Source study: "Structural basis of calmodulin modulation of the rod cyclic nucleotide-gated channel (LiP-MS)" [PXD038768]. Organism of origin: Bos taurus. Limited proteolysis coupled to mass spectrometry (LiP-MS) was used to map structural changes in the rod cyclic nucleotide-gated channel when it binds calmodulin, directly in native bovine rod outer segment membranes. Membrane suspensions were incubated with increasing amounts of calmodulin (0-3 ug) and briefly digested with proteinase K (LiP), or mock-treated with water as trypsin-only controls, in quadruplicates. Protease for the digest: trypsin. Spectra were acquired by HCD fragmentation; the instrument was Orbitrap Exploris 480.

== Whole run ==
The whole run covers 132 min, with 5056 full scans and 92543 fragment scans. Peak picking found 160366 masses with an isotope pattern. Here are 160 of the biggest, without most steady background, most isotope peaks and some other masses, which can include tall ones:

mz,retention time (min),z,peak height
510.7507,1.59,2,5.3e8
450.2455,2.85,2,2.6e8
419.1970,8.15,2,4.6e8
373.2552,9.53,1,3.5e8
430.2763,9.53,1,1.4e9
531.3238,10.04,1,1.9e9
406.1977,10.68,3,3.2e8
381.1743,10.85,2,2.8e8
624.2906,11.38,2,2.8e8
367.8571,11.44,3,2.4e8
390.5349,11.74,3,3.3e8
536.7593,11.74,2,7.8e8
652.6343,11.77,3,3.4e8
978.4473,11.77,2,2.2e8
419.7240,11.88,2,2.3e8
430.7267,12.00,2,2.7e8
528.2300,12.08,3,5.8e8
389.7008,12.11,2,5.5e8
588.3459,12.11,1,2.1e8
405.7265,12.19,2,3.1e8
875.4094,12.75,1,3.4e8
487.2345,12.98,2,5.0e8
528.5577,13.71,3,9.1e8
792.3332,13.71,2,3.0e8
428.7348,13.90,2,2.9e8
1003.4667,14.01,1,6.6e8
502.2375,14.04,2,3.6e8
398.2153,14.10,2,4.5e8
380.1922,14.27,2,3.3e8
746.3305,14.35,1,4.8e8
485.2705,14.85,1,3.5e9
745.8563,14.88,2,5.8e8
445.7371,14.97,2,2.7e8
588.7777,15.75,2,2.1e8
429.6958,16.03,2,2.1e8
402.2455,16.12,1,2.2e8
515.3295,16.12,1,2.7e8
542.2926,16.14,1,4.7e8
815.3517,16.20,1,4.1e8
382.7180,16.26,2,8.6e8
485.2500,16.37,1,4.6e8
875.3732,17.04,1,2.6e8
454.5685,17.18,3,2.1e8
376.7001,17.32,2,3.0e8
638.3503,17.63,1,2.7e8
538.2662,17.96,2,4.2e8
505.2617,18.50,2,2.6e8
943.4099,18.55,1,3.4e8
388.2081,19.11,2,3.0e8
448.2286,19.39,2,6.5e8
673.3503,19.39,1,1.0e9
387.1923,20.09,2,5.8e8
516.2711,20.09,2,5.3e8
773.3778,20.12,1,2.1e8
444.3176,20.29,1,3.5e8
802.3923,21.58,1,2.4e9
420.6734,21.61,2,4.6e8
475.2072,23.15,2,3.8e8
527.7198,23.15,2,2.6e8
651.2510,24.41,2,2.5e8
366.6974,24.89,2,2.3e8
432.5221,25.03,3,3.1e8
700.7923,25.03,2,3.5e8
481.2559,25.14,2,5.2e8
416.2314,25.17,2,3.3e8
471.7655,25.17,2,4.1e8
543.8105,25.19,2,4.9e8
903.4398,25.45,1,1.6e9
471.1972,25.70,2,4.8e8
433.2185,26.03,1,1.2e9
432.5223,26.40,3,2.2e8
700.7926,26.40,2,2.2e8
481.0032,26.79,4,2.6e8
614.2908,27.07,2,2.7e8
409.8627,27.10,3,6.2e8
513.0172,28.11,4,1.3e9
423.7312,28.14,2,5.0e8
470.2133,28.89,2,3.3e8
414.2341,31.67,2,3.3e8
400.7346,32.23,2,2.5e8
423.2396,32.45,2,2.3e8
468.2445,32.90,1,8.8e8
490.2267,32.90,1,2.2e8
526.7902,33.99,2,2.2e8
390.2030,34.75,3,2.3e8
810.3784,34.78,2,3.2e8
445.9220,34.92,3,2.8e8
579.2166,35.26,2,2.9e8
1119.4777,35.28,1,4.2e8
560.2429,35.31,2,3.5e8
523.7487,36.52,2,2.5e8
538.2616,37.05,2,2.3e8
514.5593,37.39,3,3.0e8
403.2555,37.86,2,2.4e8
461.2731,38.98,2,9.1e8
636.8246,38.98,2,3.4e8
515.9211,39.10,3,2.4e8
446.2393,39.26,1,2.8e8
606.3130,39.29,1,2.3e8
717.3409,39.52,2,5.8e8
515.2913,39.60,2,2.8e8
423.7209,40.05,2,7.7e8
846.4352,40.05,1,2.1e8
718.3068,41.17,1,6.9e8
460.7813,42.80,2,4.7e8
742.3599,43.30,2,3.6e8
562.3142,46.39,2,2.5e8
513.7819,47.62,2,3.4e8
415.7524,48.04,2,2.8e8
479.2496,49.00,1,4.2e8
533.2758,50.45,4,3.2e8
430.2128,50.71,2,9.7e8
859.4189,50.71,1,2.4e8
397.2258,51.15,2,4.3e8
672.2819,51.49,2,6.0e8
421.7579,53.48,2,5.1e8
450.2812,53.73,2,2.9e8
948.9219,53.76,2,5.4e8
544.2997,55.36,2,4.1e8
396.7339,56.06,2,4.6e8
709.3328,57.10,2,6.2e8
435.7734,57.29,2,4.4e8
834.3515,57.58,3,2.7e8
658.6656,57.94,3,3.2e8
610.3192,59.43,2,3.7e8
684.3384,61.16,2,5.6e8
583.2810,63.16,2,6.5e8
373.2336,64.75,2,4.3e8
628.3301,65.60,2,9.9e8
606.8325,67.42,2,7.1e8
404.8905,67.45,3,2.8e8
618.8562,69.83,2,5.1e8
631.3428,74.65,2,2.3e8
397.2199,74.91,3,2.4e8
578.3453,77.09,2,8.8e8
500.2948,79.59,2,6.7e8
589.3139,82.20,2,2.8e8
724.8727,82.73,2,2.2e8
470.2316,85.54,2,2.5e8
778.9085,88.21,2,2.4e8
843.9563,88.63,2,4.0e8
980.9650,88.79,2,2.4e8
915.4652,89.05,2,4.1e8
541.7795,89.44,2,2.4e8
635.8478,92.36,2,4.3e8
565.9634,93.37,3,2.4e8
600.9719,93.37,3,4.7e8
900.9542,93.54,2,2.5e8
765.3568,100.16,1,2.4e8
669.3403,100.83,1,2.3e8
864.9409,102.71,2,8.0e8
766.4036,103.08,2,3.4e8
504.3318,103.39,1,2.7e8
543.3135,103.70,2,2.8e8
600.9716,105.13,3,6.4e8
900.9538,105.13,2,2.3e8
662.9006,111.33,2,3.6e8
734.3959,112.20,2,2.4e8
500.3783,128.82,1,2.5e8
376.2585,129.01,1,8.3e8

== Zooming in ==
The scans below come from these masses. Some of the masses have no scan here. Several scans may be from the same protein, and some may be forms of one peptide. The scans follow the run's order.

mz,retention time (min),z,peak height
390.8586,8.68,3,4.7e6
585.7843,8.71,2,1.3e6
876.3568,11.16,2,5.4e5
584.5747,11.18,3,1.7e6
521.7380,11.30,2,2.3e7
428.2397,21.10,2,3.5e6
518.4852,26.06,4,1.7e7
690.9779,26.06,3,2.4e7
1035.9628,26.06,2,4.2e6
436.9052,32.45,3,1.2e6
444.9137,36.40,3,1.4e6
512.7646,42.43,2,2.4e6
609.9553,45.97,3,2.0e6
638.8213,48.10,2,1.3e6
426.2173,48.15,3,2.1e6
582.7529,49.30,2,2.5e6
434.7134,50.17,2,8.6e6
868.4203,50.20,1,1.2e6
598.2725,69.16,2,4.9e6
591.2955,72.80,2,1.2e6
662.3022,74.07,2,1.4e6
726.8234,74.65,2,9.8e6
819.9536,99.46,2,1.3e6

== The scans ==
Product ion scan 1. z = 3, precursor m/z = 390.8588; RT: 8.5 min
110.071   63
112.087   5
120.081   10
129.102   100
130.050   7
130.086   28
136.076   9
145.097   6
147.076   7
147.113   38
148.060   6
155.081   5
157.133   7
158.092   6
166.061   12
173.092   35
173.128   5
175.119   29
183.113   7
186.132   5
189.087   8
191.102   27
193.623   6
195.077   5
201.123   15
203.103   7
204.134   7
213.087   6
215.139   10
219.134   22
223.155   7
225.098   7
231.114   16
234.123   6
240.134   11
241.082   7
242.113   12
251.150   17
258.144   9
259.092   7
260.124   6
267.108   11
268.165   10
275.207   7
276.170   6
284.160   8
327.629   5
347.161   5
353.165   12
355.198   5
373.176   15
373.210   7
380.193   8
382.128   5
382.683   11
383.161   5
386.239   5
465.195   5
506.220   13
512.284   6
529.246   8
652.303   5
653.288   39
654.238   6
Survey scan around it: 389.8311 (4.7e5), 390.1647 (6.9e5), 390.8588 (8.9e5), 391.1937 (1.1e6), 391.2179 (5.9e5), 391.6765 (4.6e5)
Candidate: LHEEEEEKK, almost certain
Protein: Calreticulin (CALR, P52193)
Annotated peaks: 147.113 y1, 275.207 y2, 529.246 y8(2+), 353.165 y8(3+), 251.150 b2, 380.193 b3, 129.102 y1-H2O, 130.086 y1-NH3, 386.239 y3-H2O, 193.623 y3-H2O(2+), 258.144 y4-H2O(2+), 223.155 a2, 110.071 imm. H

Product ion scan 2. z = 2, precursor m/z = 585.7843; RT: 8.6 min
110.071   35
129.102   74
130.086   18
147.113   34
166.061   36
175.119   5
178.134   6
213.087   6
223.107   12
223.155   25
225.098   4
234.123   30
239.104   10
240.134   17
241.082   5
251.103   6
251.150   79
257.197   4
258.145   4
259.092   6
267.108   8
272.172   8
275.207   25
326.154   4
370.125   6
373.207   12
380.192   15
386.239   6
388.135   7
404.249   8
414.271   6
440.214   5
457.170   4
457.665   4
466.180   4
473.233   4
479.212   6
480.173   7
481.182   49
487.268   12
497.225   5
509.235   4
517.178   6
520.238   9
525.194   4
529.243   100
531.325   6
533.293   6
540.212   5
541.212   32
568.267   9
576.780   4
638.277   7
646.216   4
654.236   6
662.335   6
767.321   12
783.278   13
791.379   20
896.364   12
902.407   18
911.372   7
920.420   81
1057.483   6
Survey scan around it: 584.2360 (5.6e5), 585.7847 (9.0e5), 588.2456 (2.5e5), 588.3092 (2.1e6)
The same neutral mass as scan 1, at another charge and at about the same time. Shared peaks include scan 1's b2, b3, y1, y2 and y8(2+).
Candidate: LHEEEEEKK, almost certain
Protein: Calreticulin (CALR, P52193)
Annotated peaks: 147.113 y1, 275.207 y2, 404.249 y3, 533.293 y4, 662.335 y5, 791.379 y6, 920.420 y7, 1057.483 y8, 529.243 y8(2+), 251.150 b2, 380.192 b3, 509.235 b4, 638.277 b5, 767.321 b6, 896.364 b7, 129.102 y1-H2O, 130.086 y1-NH3, 257.197 y2-H2O, 386.239 y3-H2O, 258.145 y4-H2O(2+), 902.407 y7-H2O, 520.238 y8-H2O(2+), 223.155 a2, 576.780 precursor-H2O(2+), 241.082 int EE-H2O, 259.092 int EE, 267.108 int HE, 370.125 int EEE-H2O, 388.135 int EEE, 517.178 int EEEE, 525.194 int HEEE, 110.071 imm. H

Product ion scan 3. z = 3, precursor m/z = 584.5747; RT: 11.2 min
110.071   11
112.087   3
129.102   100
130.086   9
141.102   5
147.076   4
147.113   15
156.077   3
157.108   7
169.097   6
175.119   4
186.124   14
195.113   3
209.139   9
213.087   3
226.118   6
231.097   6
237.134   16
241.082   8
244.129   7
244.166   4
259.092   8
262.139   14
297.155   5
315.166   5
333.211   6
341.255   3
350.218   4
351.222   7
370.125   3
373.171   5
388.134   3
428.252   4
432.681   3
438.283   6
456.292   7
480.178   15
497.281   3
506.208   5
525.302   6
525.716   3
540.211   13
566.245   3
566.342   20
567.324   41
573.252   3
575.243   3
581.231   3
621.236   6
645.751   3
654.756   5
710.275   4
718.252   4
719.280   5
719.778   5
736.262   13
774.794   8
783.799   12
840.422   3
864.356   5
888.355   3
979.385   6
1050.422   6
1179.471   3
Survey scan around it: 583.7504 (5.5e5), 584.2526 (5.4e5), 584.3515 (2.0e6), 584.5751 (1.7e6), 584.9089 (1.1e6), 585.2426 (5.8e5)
Candidate: GKEEEEADKDDDEDK, almost certain
Protein: Calreticulin (CALR, P52193)
Annotated peaks: 147.113 y1, 262.139 y2, 506.208 y4, 621.236 y5, 736.262 y6, 864.356 y7, 432.681 y7(2+), 979.385 y8, 1050.422 y9, 525.716 y9(2+), 1179.471 y10, 654.756 y11(2+), 719.280 y12(2+), 783.799 y13(2+), 186.124 b2, 315.166 b3, 573.252 b5, 888.355 b8, 566.245 b10(2+), 129.102 y1-H2O, 130.086 y1-NH3, 244.129 y2-H2O, 373.171 y3-H2O, 718.252 y6-H2O, 581.231 y10-H2O(2+), 645.751 y11-H2O(2+), 710.275 y12-H2O(2+), 774.794 y13-H2O(2+), 169.097 b2-NH3, 297.155 b3-H2O, 370.125 int EEE-H2O, 388.134 int EEE, 719.778 y12(2+)+i

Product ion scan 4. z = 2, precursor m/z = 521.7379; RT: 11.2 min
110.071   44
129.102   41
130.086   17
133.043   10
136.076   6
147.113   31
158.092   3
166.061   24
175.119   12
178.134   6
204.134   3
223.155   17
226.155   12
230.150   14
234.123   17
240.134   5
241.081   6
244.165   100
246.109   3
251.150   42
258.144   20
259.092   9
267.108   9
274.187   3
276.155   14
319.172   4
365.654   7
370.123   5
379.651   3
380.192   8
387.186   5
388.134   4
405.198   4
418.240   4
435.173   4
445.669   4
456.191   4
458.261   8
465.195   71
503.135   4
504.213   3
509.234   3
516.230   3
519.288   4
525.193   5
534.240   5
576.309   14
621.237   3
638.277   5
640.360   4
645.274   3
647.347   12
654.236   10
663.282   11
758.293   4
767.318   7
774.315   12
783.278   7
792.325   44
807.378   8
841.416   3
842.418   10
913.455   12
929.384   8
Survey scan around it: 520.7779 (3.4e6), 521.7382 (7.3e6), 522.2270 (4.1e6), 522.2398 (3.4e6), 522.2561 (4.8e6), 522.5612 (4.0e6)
Against scan 2, the neutral mass is about 128.09 Da lighter. Recurring here: scan 2's b2, b3, b4, b5, b6 and y1. Moved by the same mass: that scan's y3 to 276.155 (y2 here), y4 to 405.198 (y3 here), y5 to 534.240 (y4 here), y6 to 663.282 (y5 here), y7 to 792.325 (y6 here).
Candidate: LHEEEEEK, almost certain
Protein: Calreticulin (CALR, P52193)
Annotated peaks: 147.113 y1, 276.155 y2, 405.198 y3, 534.240 y4, 663.282 y5, 792.325 y6, 929.384 y7, 465.195 y7(2+), 251.150 b2, 380.192 b3, 509.234 b4, 638.277 b5, 767.318 b6, 129.102 y1-H2O, 130.086 y1-NH3, 258.144 y2-H2O, 387.186 y3-H2O, 516.230 y4-H2O, 645.274 y5-H2O, 774.315 y6-H2O, 456.191 y7-H2O(2+), 223.155 a2, 241.081 int EE-H2O, 259.092 int EE, 267.108 int HE, 370.123 int EEE-H2O, 388.134 int EEE, 525.193 int HEEE, 110.071 imm. H

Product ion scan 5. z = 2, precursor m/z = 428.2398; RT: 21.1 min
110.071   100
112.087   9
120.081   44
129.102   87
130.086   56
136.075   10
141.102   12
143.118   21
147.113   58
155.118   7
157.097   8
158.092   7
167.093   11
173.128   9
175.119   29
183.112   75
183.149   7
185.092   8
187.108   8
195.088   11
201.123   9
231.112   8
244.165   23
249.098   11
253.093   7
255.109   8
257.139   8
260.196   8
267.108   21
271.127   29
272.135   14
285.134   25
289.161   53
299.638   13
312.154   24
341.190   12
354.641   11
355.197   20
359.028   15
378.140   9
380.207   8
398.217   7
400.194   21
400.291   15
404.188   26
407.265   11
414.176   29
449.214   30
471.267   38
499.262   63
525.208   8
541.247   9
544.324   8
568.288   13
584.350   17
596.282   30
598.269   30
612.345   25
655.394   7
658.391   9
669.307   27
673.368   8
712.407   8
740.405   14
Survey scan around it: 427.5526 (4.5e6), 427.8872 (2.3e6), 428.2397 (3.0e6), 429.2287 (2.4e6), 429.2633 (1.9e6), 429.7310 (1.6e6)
Candidate: DVPHFLK, more likely than not
Protein: Mitogen-activated protein kinase kinase kinase 19 (MAP3K19, E1BGV8), if the peptide is right
Annotated peaks: 147.113 y1, 260.196 y2, 407.265 y3, 544.324 y4, 312.154 b3, 449.214 b4, 596.282 b5, 129.102 y1-H2O, 130.086 y1-NH3, 187.108 a2, 568.288 a5, 398.217 int HFL, 110.071 imm. H, 120.081 imm. F

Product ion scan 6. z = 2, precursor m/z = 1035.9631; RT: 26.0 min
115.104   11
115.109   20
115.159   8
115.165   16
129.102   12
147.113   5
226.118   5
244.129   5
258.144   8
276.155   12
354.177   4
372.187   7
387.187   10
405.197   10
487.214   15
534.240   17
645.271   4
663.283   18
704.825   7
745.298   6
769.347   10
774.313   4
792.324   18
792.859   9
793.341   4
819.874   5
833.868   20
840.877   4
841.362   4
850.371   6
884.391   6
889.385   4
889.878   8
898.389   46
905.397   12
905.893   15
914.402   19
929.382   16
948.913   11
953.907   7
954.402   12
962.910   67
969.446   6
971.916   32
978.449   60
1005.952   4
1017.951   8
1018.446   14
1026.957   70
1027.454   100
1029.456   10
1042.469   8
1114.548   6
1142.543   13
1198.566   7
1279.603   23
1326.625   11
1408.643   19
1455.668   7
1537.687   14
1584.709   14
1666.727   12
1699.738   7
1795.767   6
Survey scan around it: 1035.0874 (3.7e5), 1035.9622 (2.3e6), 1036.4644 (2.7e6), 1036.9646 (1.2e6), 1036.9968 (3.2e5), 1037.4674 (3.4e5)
Against scan 4, the neutral mass is about 1028.45 Da heavier. Shared peaks include scan 4's y1, y2, y3, y4, y5, y6 and y7. Shifted by that mass: scan 4's b2 to 1279.603 (b10 here), b3 to 1408.643 (b11 here), b4 to 1537.687 (b12 here), b5 to 1666.727 (b13 here), b6 to 1795.767 (b14 here).
Candidate: DKQDEEQRLHEEEEEK, almost certain
Protein: Calreticulin (CALR, P52193)
Annotated peaks: 147.113 y1, 276.155 y2, 405.197 y3, 534.240 y4, 663.283 y5, 792.324 y6, 929.382 y7, 1042.469 y8, 1198.566 y9, 1326.625 y10, 1455.668 y11, 1584.709 y12, 792.859 y12(2+), 1699.738 y13, 850.371 y13(2+), 914.402 y14(2+), 978.449 y15(2+), 244.129 b2, 372.187 b3, 487.214 b4, 745.298 b6, 1029.456 b8, 1142.543 b9, 1279.603 b10, 1408.643 b11, 704.825 b11(2+), 1537.687 b12, 769.347 b12(2+), 1666.727 b13, 833.868 b13(2+), 1795.767 b14, 898.389 b14(2+), 962.910 b15(2+), 129.102 y1-H2O, 258.144 y2-H2O, 387.187 y3-H2O, 645.271 y5-H2O, 774.313 y6-H2O, 841.362 y13-H2O(2+), 905.397 y14-H2O(2+), 905.893 y14-NH3(2+), 969.446 y15-H2O(2+), 226.118 b2-H2O, 354.177 b3-H2O, 889.385 b14-H2O(2+), 889.878 b14-NH3(2+), 953.907 b15-H2O(2+), 954.402 b15-NH3(2+), 1114.548 a9, 1026.957 precursor-H2O(2+), 1027.454 precursor-NH3(2+)

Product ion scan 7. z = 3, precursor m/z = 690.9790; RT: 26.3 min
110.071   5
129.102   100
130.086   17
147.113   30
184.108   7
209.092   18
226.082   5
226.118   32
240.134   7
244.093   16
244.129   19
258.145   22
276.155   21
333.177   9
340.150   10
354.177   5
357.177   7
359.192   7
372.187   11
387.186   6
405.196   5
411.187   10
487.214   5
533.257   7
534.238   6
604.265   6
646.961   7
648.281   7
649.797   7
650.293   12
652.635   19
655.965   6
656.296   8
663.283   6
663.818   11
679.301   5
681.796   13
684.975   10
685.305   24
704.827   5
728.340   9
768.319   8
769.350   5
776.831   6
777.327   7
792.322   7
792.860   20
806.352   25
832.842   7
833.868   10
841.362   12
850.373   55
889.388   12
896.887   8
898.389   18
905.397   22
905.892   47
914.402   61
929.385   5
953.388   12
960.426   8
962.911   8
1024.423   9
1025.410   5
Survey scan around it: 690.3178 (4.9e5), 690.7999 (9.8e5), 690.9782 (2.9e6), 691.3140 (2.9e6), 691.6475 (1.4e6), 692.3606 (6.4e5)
The same neutral mass as scan 6, in a different charge state and at about the same time. Shared peaks include that scan's y3, y4, y5, y6, y7, y12(2+), y13(2+) and y14(2+).
Candidate: DKQDEEQRLHEEEEEK, almost certain
Protein: Calreticulin (CALR, P52193)
Annotated peaks: 147.113 y1, 276.155 y2, 405.196 y3, 534.238 y4, 663.283 y5, 792.322 y6, 929.385 y7, 663.818 y10(2+), 728.340 y11(2+), 792.860 y12(2+), 850.373 y13(2+), 914.402 y14(2+), 652.635 y15(3+), 244.129 b2, 372.187 b3, 487.214 b4, 704.827 b11(2+), 769.350 b12(2+), 833.868 b13(2+), 898.389 b14(2+), 962.911 b15(2+), 129.102 y1-H2O, 130.086 y1-NH3, 258.145 y2-H2O, 387.186 y3-H2O, 841.362 y13-H2O(2+), 905.397 y14-H2O(2+), 905.892 y14-NH3(2+), 226.118 b2-H2O, 354.177 b3-H2O, 889.388 b14-H2O(2+), 684.975 precursor-H2O(3+), 685.305 precursor-NH3(3+), 244.093 int QD, 110.071 imm. H

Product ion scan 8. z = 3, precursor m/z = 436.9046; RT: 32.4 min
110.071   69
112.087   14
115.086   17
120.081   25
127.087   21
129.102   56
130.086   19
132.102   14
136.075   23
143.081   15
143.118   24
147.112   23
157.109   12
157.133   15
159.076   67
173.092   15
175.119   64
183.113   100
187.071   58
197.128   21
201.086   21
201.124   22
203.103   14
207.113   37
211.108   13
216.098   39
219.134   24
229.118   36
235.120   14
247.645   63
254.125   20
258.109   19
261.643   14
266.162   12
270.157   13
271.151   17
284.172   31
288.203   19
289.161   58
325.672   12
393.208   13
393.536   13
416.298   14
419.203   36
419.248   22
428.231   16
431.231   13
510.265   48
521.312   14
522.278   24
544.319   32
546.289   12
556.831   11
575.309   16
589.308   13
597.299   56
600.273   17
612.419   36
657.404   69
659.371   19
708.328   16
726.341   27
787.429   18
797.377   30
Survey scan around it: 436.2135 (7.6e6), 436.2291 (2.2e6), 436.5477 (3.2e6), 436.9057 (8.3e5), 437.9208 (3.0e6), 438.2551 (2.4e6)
Candidate: RDLHQLEELR, more likely than not
Protein: Mitogen-activated protein kinase kinase kinase 19 (MAP3K19, E1BGV8), if the peptide is right
Annotated peaks: 175.119 y1, 288.203 y2, 546.289 y4, 659.371 y5, 787.429 y6, 522.278 b4, 261.643 b4(2+), 325.672 b5(2+), 157.109 y1-H2O, 254.125 b2-H2O, 431.231 precursor-NH3(3+), 110.071 imm. H, 112.087 imm. R-NH3

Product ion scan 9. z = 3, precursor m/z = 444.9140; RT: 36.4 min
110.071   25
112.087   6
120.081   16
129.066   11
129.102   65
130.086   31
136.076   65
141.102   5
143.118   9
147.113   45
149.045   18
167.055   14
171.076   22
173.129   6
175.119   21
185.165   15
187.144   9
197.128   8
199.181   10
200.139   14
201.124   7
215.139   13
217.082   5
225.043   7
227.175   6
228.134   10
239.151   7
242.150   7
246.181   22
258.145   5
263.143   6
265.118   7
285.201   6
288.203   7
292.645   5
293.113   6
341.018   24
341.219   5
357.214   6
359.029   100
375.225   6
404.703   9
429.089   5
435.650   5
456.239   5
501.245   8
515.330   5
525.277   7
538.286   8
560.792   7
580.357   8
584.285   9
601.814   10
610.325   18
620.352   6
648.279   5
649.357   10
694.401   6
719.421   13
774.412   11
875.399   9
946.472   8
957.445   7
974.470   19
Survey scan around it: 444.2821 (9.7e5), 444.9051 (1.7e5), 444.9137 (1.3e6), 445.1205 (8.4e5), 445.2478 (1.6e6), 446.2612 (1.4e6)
Candidate: IVRPNNTYEVK, almost certain
Protein: Calreticulin (CALR, P52193)
Annotated peaks: 147.113 y1, 246.181 y2, 375.225 y3, 538.286 y4, 560.792 y9(2+), 610.325 y10(2+), 580.357 b5, 694.401 b6, 129.102 y1-H2O, 130.086 y1-NH3, 357.214 y3-H2O, 946.472 y8-H2O, 601.814 y10-NH3(2+), 185.165 a2, 112.087 imm. R-NH3, 136.076 imm. Y

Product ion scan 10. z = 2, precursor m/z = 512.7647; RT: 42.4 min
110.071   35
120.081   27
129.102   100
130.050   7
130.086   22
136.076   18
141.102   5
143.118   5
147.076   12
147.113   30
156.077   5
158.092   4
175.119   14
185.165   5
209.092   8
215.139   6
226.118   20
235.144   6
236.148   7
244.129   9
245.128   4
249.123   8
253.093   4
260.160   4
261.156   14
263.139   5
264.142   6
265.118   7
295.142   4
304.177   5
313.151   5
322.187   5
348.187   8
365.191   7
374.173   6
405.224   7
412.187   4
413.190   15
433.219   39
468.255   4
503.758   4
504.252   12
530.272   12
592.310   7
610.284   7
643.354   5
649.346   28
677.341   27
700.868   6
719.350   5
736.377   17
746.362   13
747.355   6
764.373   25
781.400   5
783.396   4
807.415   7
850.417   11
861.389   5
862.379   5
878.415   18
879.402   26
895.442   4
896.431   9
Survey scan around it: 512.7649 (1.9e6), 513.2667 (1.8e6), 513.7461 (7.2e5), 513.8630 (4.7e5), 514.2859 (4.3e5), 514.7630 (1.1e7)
Candidate: RFEPFSNK, almost certain
Protein: Calreticulin (CALR, P52193)
Annotated peaks: 147.113 y1, 261.156 y2, 348.187 y3, 592.310 y5, 304.177 b2, 433.219 b3, 530.272 b4, 677.341 b5, 764.373 b6, 878.415 b7, 129.102 y1-H2O, 130.086 y1-NH3, 244.129 y2-NH3, 850.417 y7-H2O, 746.362 b6-H2O, 374.173 b6-NH3(2+), 861.389 b7-NH3, 405.224 a3, 649.346 a5, 736.377 a6, 503.758 precursor-H2O(2+), 504.252 precursor-NH3(2+), 120.081 imm. F

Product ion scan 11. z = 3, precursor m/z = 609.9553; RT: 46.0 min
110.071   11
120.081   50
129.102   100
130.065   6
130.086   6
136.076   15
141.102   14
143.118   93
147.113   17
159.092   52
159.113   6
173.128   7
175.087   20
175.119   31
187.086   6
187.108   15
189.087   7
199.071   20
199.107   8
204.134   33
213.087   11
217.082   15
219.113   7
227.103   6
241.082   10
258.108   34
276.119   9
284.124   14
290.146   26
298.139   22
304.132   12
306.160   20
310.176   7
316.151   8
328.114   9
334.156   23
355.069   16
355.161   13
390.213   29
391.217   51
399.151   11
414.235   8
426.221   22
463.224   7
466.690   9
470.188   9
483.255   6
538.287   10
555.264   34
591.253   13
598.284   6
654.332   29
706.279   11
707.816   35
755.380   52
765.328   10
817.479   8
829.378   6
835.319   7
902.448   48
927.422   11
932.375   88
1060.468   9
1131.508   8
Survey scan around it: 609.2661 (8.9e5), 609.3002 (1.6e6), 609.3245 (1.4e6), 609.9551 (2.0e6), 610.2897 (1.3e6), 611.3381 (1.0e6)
Candidate: (cam)-IKDPDAAKPEDWDDR, more likely than not
Protein: Calreticulin (CALR, P52193), if the peptide is right
Annotated peaks: 175.119 y1, 290.146 y2, 591.253 y4, 706.279 y5, 835.319 y6, 932.375 y7, 466.690 y7(2+), 1060.468 y8, 1131.508 y9, 707.816 y12(2+), 765.328 y13(2+), 829.378 y14(2+), 414.235 b3, 141.102 b2-H2O(2+), 199.107 b3-NH3(2+), 143.118 a1, 258.108 int DAA, 284.124 int PDA, 328.114 int DPD, 355.161 int PDAA, 399.151 int DPDA, 483.255 int PDAAK, 159.092 imm. W

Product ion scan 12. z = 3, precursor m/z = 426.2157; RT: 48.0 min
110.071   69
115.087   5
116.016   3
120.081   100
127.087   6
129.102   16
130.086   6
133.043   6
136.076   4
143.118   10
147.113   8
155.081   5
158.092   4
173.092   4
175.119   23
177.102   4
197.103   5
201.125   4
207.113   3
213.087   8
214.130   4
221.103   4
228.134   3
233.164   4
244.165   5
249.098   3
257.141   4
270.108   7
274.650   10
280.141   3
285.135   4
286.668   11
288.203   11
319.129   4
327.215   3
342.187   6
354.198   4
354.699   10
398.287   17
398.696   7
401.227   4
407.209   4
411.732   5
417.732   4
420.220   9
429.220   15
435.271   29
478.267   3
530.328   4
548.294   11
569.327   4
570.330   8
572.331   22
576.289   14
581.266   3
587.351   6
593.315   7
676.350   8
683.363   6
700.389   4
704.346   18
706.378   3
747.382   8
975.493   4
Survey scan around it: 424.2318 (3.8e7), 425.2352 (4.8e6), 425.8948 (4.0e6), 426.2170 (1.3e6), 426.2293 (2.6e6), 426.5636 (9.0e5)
Candidate: FGPDIC(cam)GPGTKK, more likely than not
Protein: Calreticulin (CALR, P52193), if the peptide is right
Annotated peaks: 147.113 y1, 530.328 y5, 587.351 y6, 747.382 y7, 975.493 y9, 129.102 y1-H2O, 130.086 y1-NH3, 570.330 y6-NH3, 177.102 a2, 270.108 int GPD, 120.081 imm. F, 133.043 imm. C(cam)

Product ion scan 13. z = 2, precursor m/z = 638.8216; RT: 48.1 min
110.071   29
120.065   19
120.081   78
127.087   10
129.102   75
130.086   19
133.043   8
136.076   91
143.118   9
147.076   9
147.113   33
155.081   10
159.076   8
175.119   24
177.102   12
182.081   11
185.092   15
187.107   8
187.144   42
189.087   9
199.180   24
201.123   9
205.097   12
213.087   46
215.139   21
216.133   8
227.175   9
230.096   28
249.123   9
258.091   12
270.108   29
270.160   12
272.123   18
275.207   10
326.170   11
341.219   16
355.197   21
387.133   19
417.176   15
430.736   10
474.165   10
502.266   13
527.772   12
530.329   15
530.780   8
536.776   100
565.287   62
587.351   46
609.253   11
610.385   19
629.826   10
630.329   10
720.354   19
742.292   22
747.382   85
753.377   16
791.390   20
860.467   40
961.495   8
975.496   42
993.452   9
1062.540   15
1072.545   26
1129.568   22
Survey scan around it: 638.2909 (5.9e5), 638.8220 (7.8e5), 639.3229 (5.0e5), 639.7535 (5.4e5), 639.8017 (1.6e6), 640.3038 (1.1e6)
Candidate: FGPDIC(cam)GPGTKK, almost certain
Protein: Calreticulin (CALR, P52193)
Annotated peaks: 147.113 y1, 275.207 y2, 530.329 y5, 587.351 y6, 747.382 y7, 860.467 y8, 430.736 y8(2+), 975.496 y9, 1072.545 y10, 536.776 y10(2+), 1129.568 y11, 565.287 y11(2+), 205.097 b2, 417.176 b4, 129.102 y1-H2O, 130.086 y1-NH3, 527.772 y10-H2O(2+), 177.102 a2, 127.087 int GP-CO, 155.081 int GP, 159.076 int GT, 185.092 int PD-CO, 213.087 int PD, 270.108 int GPD, 326.170 int PDI, 120.081 imm. F, 133.043 imm. C(cam)

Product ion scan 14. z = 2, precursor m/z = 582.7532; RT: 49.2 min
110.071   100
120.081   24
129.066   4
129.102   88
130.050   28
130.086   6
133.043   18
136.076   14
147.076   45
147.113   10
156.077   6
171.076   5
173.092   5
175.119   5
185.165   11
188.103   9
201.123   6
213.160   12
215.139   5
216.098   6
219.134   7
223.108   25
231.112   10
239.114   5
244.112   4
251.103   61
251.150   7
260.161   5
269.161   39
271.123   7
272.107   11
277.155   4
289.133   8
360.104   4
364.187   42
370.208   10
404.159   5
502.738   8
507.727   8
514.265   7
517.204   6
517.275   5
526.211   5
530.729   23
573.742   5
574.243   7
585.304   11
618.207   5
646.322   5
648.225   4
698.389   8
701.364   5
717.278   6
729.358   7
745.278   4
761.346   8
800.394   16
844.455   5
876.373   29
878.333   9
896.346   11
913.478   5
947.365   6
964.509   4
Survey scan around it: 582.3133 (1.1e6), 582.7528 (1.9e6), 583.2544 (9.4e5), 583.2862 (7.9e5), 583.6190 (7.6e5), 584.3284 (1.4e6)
Candidate: C(cam)KDDEFTHL, almost certain
Protein: Calreticulin (CALR, P52193)
Annotated peaks: 269.161 y2, 370.208 y3, 517.275 y4, 646.322 y5, 761.346 y6, 876.373 y7, 502.738 y8(2+), 289.133 b2, 404.159 b3, 648.225 b5, 896.346 b7, 517.204 b8(2+), 251.150 y2-H2O, 271.123 b2-H2O, 272.107 b2-NH3, 878.333 b7-H2O, 133.043 a1, 573.742 precursor-H2O(2+), 574.243 precursor-NH3(2+), 360.104 int DDE, 110.071 imm. H, 120.081 imm. F

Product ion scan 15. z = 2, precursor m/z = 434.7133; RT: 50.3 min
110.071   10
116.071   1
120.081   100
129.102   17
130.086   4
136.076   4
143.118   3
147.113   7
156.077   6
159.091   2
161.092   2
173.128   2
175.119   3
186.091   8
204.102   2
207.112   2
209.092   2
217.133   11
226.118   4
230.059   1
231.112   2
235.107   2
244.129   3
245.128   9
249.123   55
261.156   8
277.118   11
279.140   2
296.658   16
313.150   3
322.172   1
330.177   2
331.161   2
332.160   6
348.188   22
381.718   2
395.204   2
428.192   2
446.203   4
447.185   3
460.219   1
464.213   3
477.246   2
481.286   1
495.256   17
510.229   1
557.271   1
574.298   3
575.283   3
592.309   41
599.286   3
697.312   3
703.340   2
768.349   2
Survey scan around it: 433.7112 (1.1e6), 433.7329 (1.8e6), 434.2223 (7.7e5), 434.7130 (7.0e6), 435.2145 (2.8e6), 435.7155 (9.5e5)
Relative to scan 10, the neutral mass is about 156.10 Da lighter. The peaks in common include that scan's y1, y2, y3 and y5. Moved by the same mass: that scan's b3 to 277.118 (b2 here).
Candidate: FEPFSNK, almost certain
Protein: Calreticulin (CALR, P52193)
Annotated peaks: 147.113 y1, 261.156 y2, 348.188 y3, 495.256 y4, 592.309 y5, 296.658 y5(2+), 277.118 b2, 129.102 y1-H2O, 130.086 y1-NH3, 244.129 y2-NH3, 330.177 y3-H2O, 331.161 y3-NH3, 477.246 y4-H2O, 574.298 y5-H2O, 575.283 y5-NH3, 703.340 y6-H2O, 249.123 a2, 207.112 int FS-CO, 217.133 int PF-CO, 235.107 int FS, 245.128 int PF, 332.160 int PFS, 446.203 int PFSN, 120.081 imm. F

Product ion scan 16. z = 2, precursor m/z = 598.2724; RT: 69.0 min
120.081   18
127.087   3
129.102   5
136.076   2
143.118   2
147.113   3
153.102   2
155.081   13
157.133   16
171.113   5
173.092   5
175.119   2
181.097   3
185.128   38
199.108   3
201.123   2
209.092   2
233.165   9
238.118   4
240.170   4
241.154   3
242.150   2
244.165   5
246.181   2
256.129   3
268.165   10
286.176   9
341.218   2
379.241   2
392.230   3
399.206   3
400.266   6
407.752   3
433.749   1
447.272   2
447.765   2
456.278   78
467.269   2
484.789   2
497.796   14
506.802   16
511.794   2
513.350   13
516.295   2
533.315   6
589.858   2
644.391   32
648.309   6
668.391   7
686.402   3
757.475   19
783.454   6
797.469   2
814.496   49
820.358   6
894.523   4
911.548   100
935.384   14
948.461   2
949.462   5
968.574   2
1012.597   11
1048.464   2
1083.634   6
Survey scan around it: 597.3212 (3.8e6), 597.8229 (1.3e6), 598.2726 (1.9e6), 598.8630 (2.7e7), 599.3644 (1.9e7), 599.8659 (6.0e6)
Candidate: FLDGDGWTER, more likely than not
Protein: Calreticulin (CALR, P52193), if the peptide is right
Annotated peaks: 175.119 y1, 648.309 y5, 820.358 y7, 935.384 y8, 1048.464 y9, 233.165 a2, 120.081 imm. F

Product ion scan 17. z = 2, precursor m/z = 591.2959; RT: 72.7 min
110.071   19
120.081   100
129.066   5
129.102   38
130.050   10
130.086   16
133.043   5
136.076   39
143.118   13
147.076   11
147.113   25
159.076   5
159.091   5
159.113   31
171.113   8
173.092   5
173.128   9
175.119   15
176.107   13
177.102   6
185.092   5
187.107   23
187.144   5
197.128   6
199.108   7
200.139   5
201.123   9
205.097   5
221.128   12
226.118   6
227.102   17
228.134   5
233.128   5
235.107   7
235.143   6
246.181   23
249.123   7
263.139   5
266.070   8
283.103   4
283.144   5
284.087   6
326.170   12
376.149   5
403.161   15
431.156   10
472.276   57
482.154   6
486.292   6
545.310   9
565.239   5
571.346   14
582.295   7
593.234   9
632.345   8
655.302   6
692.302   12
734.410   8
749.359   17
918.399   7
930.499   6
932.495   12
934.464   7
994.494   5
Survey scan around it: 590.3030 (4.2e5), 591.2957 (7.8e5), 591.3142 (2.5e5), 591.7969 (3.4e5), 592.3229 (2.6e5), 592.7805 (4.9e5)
Candidate: QGDFYVPEVK, almost certain
Protein: Testis expressed 264 (TEX264, Q32L30)
Annotated peaks: 147.113 y1, 246.181 y2, 472.276 y4, 571.346 y5, 734.410 y6, 129.102 y1-H2O, 130.086 y1-NH3, 283.103 b3-H2O, 284.087 b3-NH3, 431.156 b4-NH3, 593.234 b5-H2O, 692.302 b6-H2O, 918.399 b8-H2O, 582.295 precursor-H2O(2+), 197.128 int VP, 199.108 int PE-CO, 227.102 int PE, 235.143 int YV-CO, 263.139 int YV, 326.170 int VPE, 120.081 imm. F, 136.076 imm. Y

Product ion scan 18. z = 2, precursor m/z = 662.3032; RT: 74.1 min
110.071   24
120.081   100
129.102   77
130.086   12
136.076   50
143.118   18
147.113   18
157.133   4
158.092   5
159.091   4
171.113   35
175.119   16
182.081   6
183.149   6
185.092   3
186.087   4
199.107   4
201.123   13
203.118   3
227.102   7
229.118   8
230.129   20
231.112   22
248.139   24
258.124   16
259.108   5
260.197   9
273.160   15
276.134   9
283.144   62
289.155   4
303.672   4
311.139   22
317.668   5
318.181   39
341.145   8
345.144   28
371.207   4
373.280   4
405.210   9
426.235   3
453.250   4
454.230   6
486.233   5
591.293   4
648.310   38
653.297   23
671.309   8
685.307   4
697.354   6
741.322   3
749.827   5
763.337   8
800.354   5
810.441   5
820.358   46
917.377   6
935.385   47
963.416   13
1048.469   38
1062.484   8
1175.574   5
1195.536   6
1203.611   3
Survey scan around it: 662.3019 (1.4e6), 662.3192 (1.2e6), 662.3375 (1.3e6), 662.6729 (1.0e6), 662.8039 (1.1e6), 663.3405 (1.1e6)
Candidate: QFLDGDGWTER, almost certain
Protein: Calreticulin (CALR, P52193)
Annotated peaks: 175.119 y1, 405.210 y3, 591.293 y4, 648.310 y5, 763.337 y6, 820.358 y7, 935.385 y8, 1048.469 y9, 1195.536 y10, 276.134 b2, 158.092 y1-NH3, 917.377 y8-H2O, 258.124 b2-H2O, 259.108 b2-NH3, 371.207 b3-H2O, 486.233 b4-H2O, 248.139 a2, 653.297 precursor-H2O(2+), 201.123 int LD-CO, 229.118 int LD, 120.081 imm. F, 159.091 imm. W

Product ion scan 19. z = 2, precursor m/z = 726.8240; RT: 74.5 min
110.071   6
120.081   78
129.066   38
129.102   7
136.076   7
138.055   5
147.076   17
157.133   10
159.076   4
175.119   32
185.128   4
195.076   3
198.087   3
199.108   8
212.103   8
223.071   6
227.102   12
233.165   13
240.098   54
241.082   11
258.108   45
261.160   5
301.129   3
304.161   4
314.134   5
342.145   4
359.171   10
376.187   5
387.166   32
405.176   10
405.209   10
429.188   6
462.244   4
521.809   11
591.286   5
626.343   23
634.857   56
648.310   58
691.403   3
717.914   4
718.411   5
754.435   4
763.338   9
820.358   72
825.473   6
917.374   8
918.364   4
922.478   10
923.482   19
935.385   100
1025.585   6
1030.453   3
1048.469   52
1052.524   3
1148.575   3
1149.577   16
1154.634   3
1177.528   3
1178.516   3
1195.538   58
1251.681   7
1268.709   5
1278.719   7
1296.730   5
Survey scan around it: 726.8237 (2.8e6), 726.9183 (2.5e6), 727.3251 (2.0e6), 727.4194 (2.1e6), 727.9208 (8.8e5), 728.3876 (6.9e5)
Compared with scan 18, this peptide measures about 129.04 Da heavier. The peaks in common include that scan's y3, y4, y5, y6, y7, y8, y9 and y10. Shifted by that mass: scan 18's b2 to 405.176 (b3 here).
Candidate: EQFLDGDGWTER, almost certain
Protein: Calreticulin (CALR, P52193)
Annotated peaks: 175.119 y1, 304.161 y2, 405.209 y3, 591.286 y4, 648.310 y5, 763.338 y6, 820.358 y7, 935.385 y8, 1048.469 y9, 1195.538 y10, 258.108 b2, 405.176 b3, 917.374 y8-H2O, 918.364 y8-NH3, 1030.453 y9-H2O, 1177.528 y10-H2O, 1178.516 y10-NH3, 240.098 b2-H2O, 241.082 b2-NH3, 387.166 b3-H2O, 233.165 int FL-CO, 261.160 int FL, 376.187 int FLD, 120.081 imm. F

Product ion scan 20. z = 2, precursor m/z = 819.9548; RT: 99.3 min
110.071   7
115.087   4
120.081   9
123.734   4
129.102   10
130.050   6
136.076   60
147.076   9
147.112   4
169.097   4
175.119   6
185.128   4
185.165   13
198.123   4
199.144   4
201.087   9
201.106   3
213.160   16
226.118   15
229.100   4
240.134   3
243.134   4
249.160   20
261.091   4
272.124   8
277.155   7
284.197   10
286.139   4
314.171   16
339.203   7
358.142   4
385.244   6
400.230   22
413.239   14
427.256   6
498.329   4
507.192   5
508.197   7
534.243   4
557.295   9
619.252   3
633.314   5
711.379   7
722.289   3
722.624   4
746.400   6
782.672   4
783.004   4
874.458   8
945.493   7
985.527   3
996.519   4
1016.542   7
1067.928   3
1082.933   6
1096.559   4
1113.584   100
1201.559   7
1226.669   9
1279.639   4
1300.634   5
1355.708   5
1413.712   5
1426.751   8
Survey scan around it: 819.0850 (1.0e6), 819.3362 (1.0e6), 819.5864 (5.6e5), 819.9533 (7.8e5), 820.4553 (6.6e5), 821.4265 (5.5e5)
Candidate: VLAELPAAQLVQAC(cam)R, almost certain
Protein: F-box only protein 2 (FBXO2, Q17QK6)
Annotated peaks: 175.119 y1, 534.243 y4, 633.314 y5, 746.400 y6, 874.458 y7, 945.493 y8, 1113.584 y10, 557.295 y10(2+), 1226.669 y11, 1355.708 y12, 1426.751 y13, 213.160 b2, 284.197 b3, 413.239 b4, 1096.559 y10-NH3, 185.165 a2, 385.244 a4, 240.134 int PAA, 314.171 int LAE, 427.256 int LAEL

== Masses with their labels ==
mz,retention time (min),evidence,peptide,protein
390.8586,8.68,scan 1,LHEEEEEKK,CALR
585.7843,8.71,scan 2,LHEEEEEKK,CALR
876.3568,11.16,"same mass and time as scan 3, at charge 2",GKEEEEADKDDDEDK,CALR
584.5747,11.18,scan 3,GKEEEEADKDDDEDK,CALR
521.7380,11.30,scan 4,LHEEEEEK,CALR
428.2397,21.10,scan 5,DVPHFLK (uncertain),"MAP3K19, if the peptide is right"
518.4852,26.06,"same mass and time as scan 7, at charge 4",DKQDEEQRLHEEEEEK,CALR
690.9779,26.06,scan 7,DKQDEEQRLHEEEEEK,CALR
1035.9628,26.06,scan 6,DKQDEEQRLHEEEEEK,CALR
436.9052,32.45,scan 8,RDLHQLEELR (uncertain),"MAP3K19, if the peptide is right"
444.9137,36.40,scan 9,IVRPNNTYEVK,CALR
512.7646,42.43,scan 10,RFEPFSNK,CALR
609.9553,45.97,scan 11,(cam)-IKDPDAAKPEDWDDR (uncertain),"CALR, if the peptide is right"
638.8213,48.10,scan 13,FGPDIC(cam)GPGTKK,CALR
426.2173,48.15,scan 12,FGPDIC(cam)GPGTKK (uncertain),"CALR, if the peptide is right"
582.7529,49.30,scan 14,C(cam)KDDEFTHL,CALR
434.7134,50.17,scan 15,FEPFSNK,CALR
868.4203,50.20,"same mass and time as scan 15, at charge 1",FEPFSNK,CALR
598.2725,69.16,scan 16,FLDGDGWTER (uncertain),"CALR, if the peptide is right"
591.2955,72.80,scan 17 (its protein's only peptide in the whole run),QGDFYVPEVK,TEX264 (rests on one peptide)
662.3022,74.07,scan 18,QFLDGDGWTER,CALR
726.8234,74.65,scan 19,EQFLDGDGWTER,CALR
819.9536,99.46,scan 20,VLAELPAAQLVQAC(cam)R,FBXO2

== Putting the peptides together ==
- Scans 1, 2, 3, 4, 6, 7, 9, 10, 13, 14, 15, 18 and 19: 11 peptides of Calreticulin (CALR, P52193). These scans cover residues 25-36, 80-87, 132-143, 163-171, 175-185 and 359-390 of its 417 residues. Scans 11, 12 and 16 may belong here too.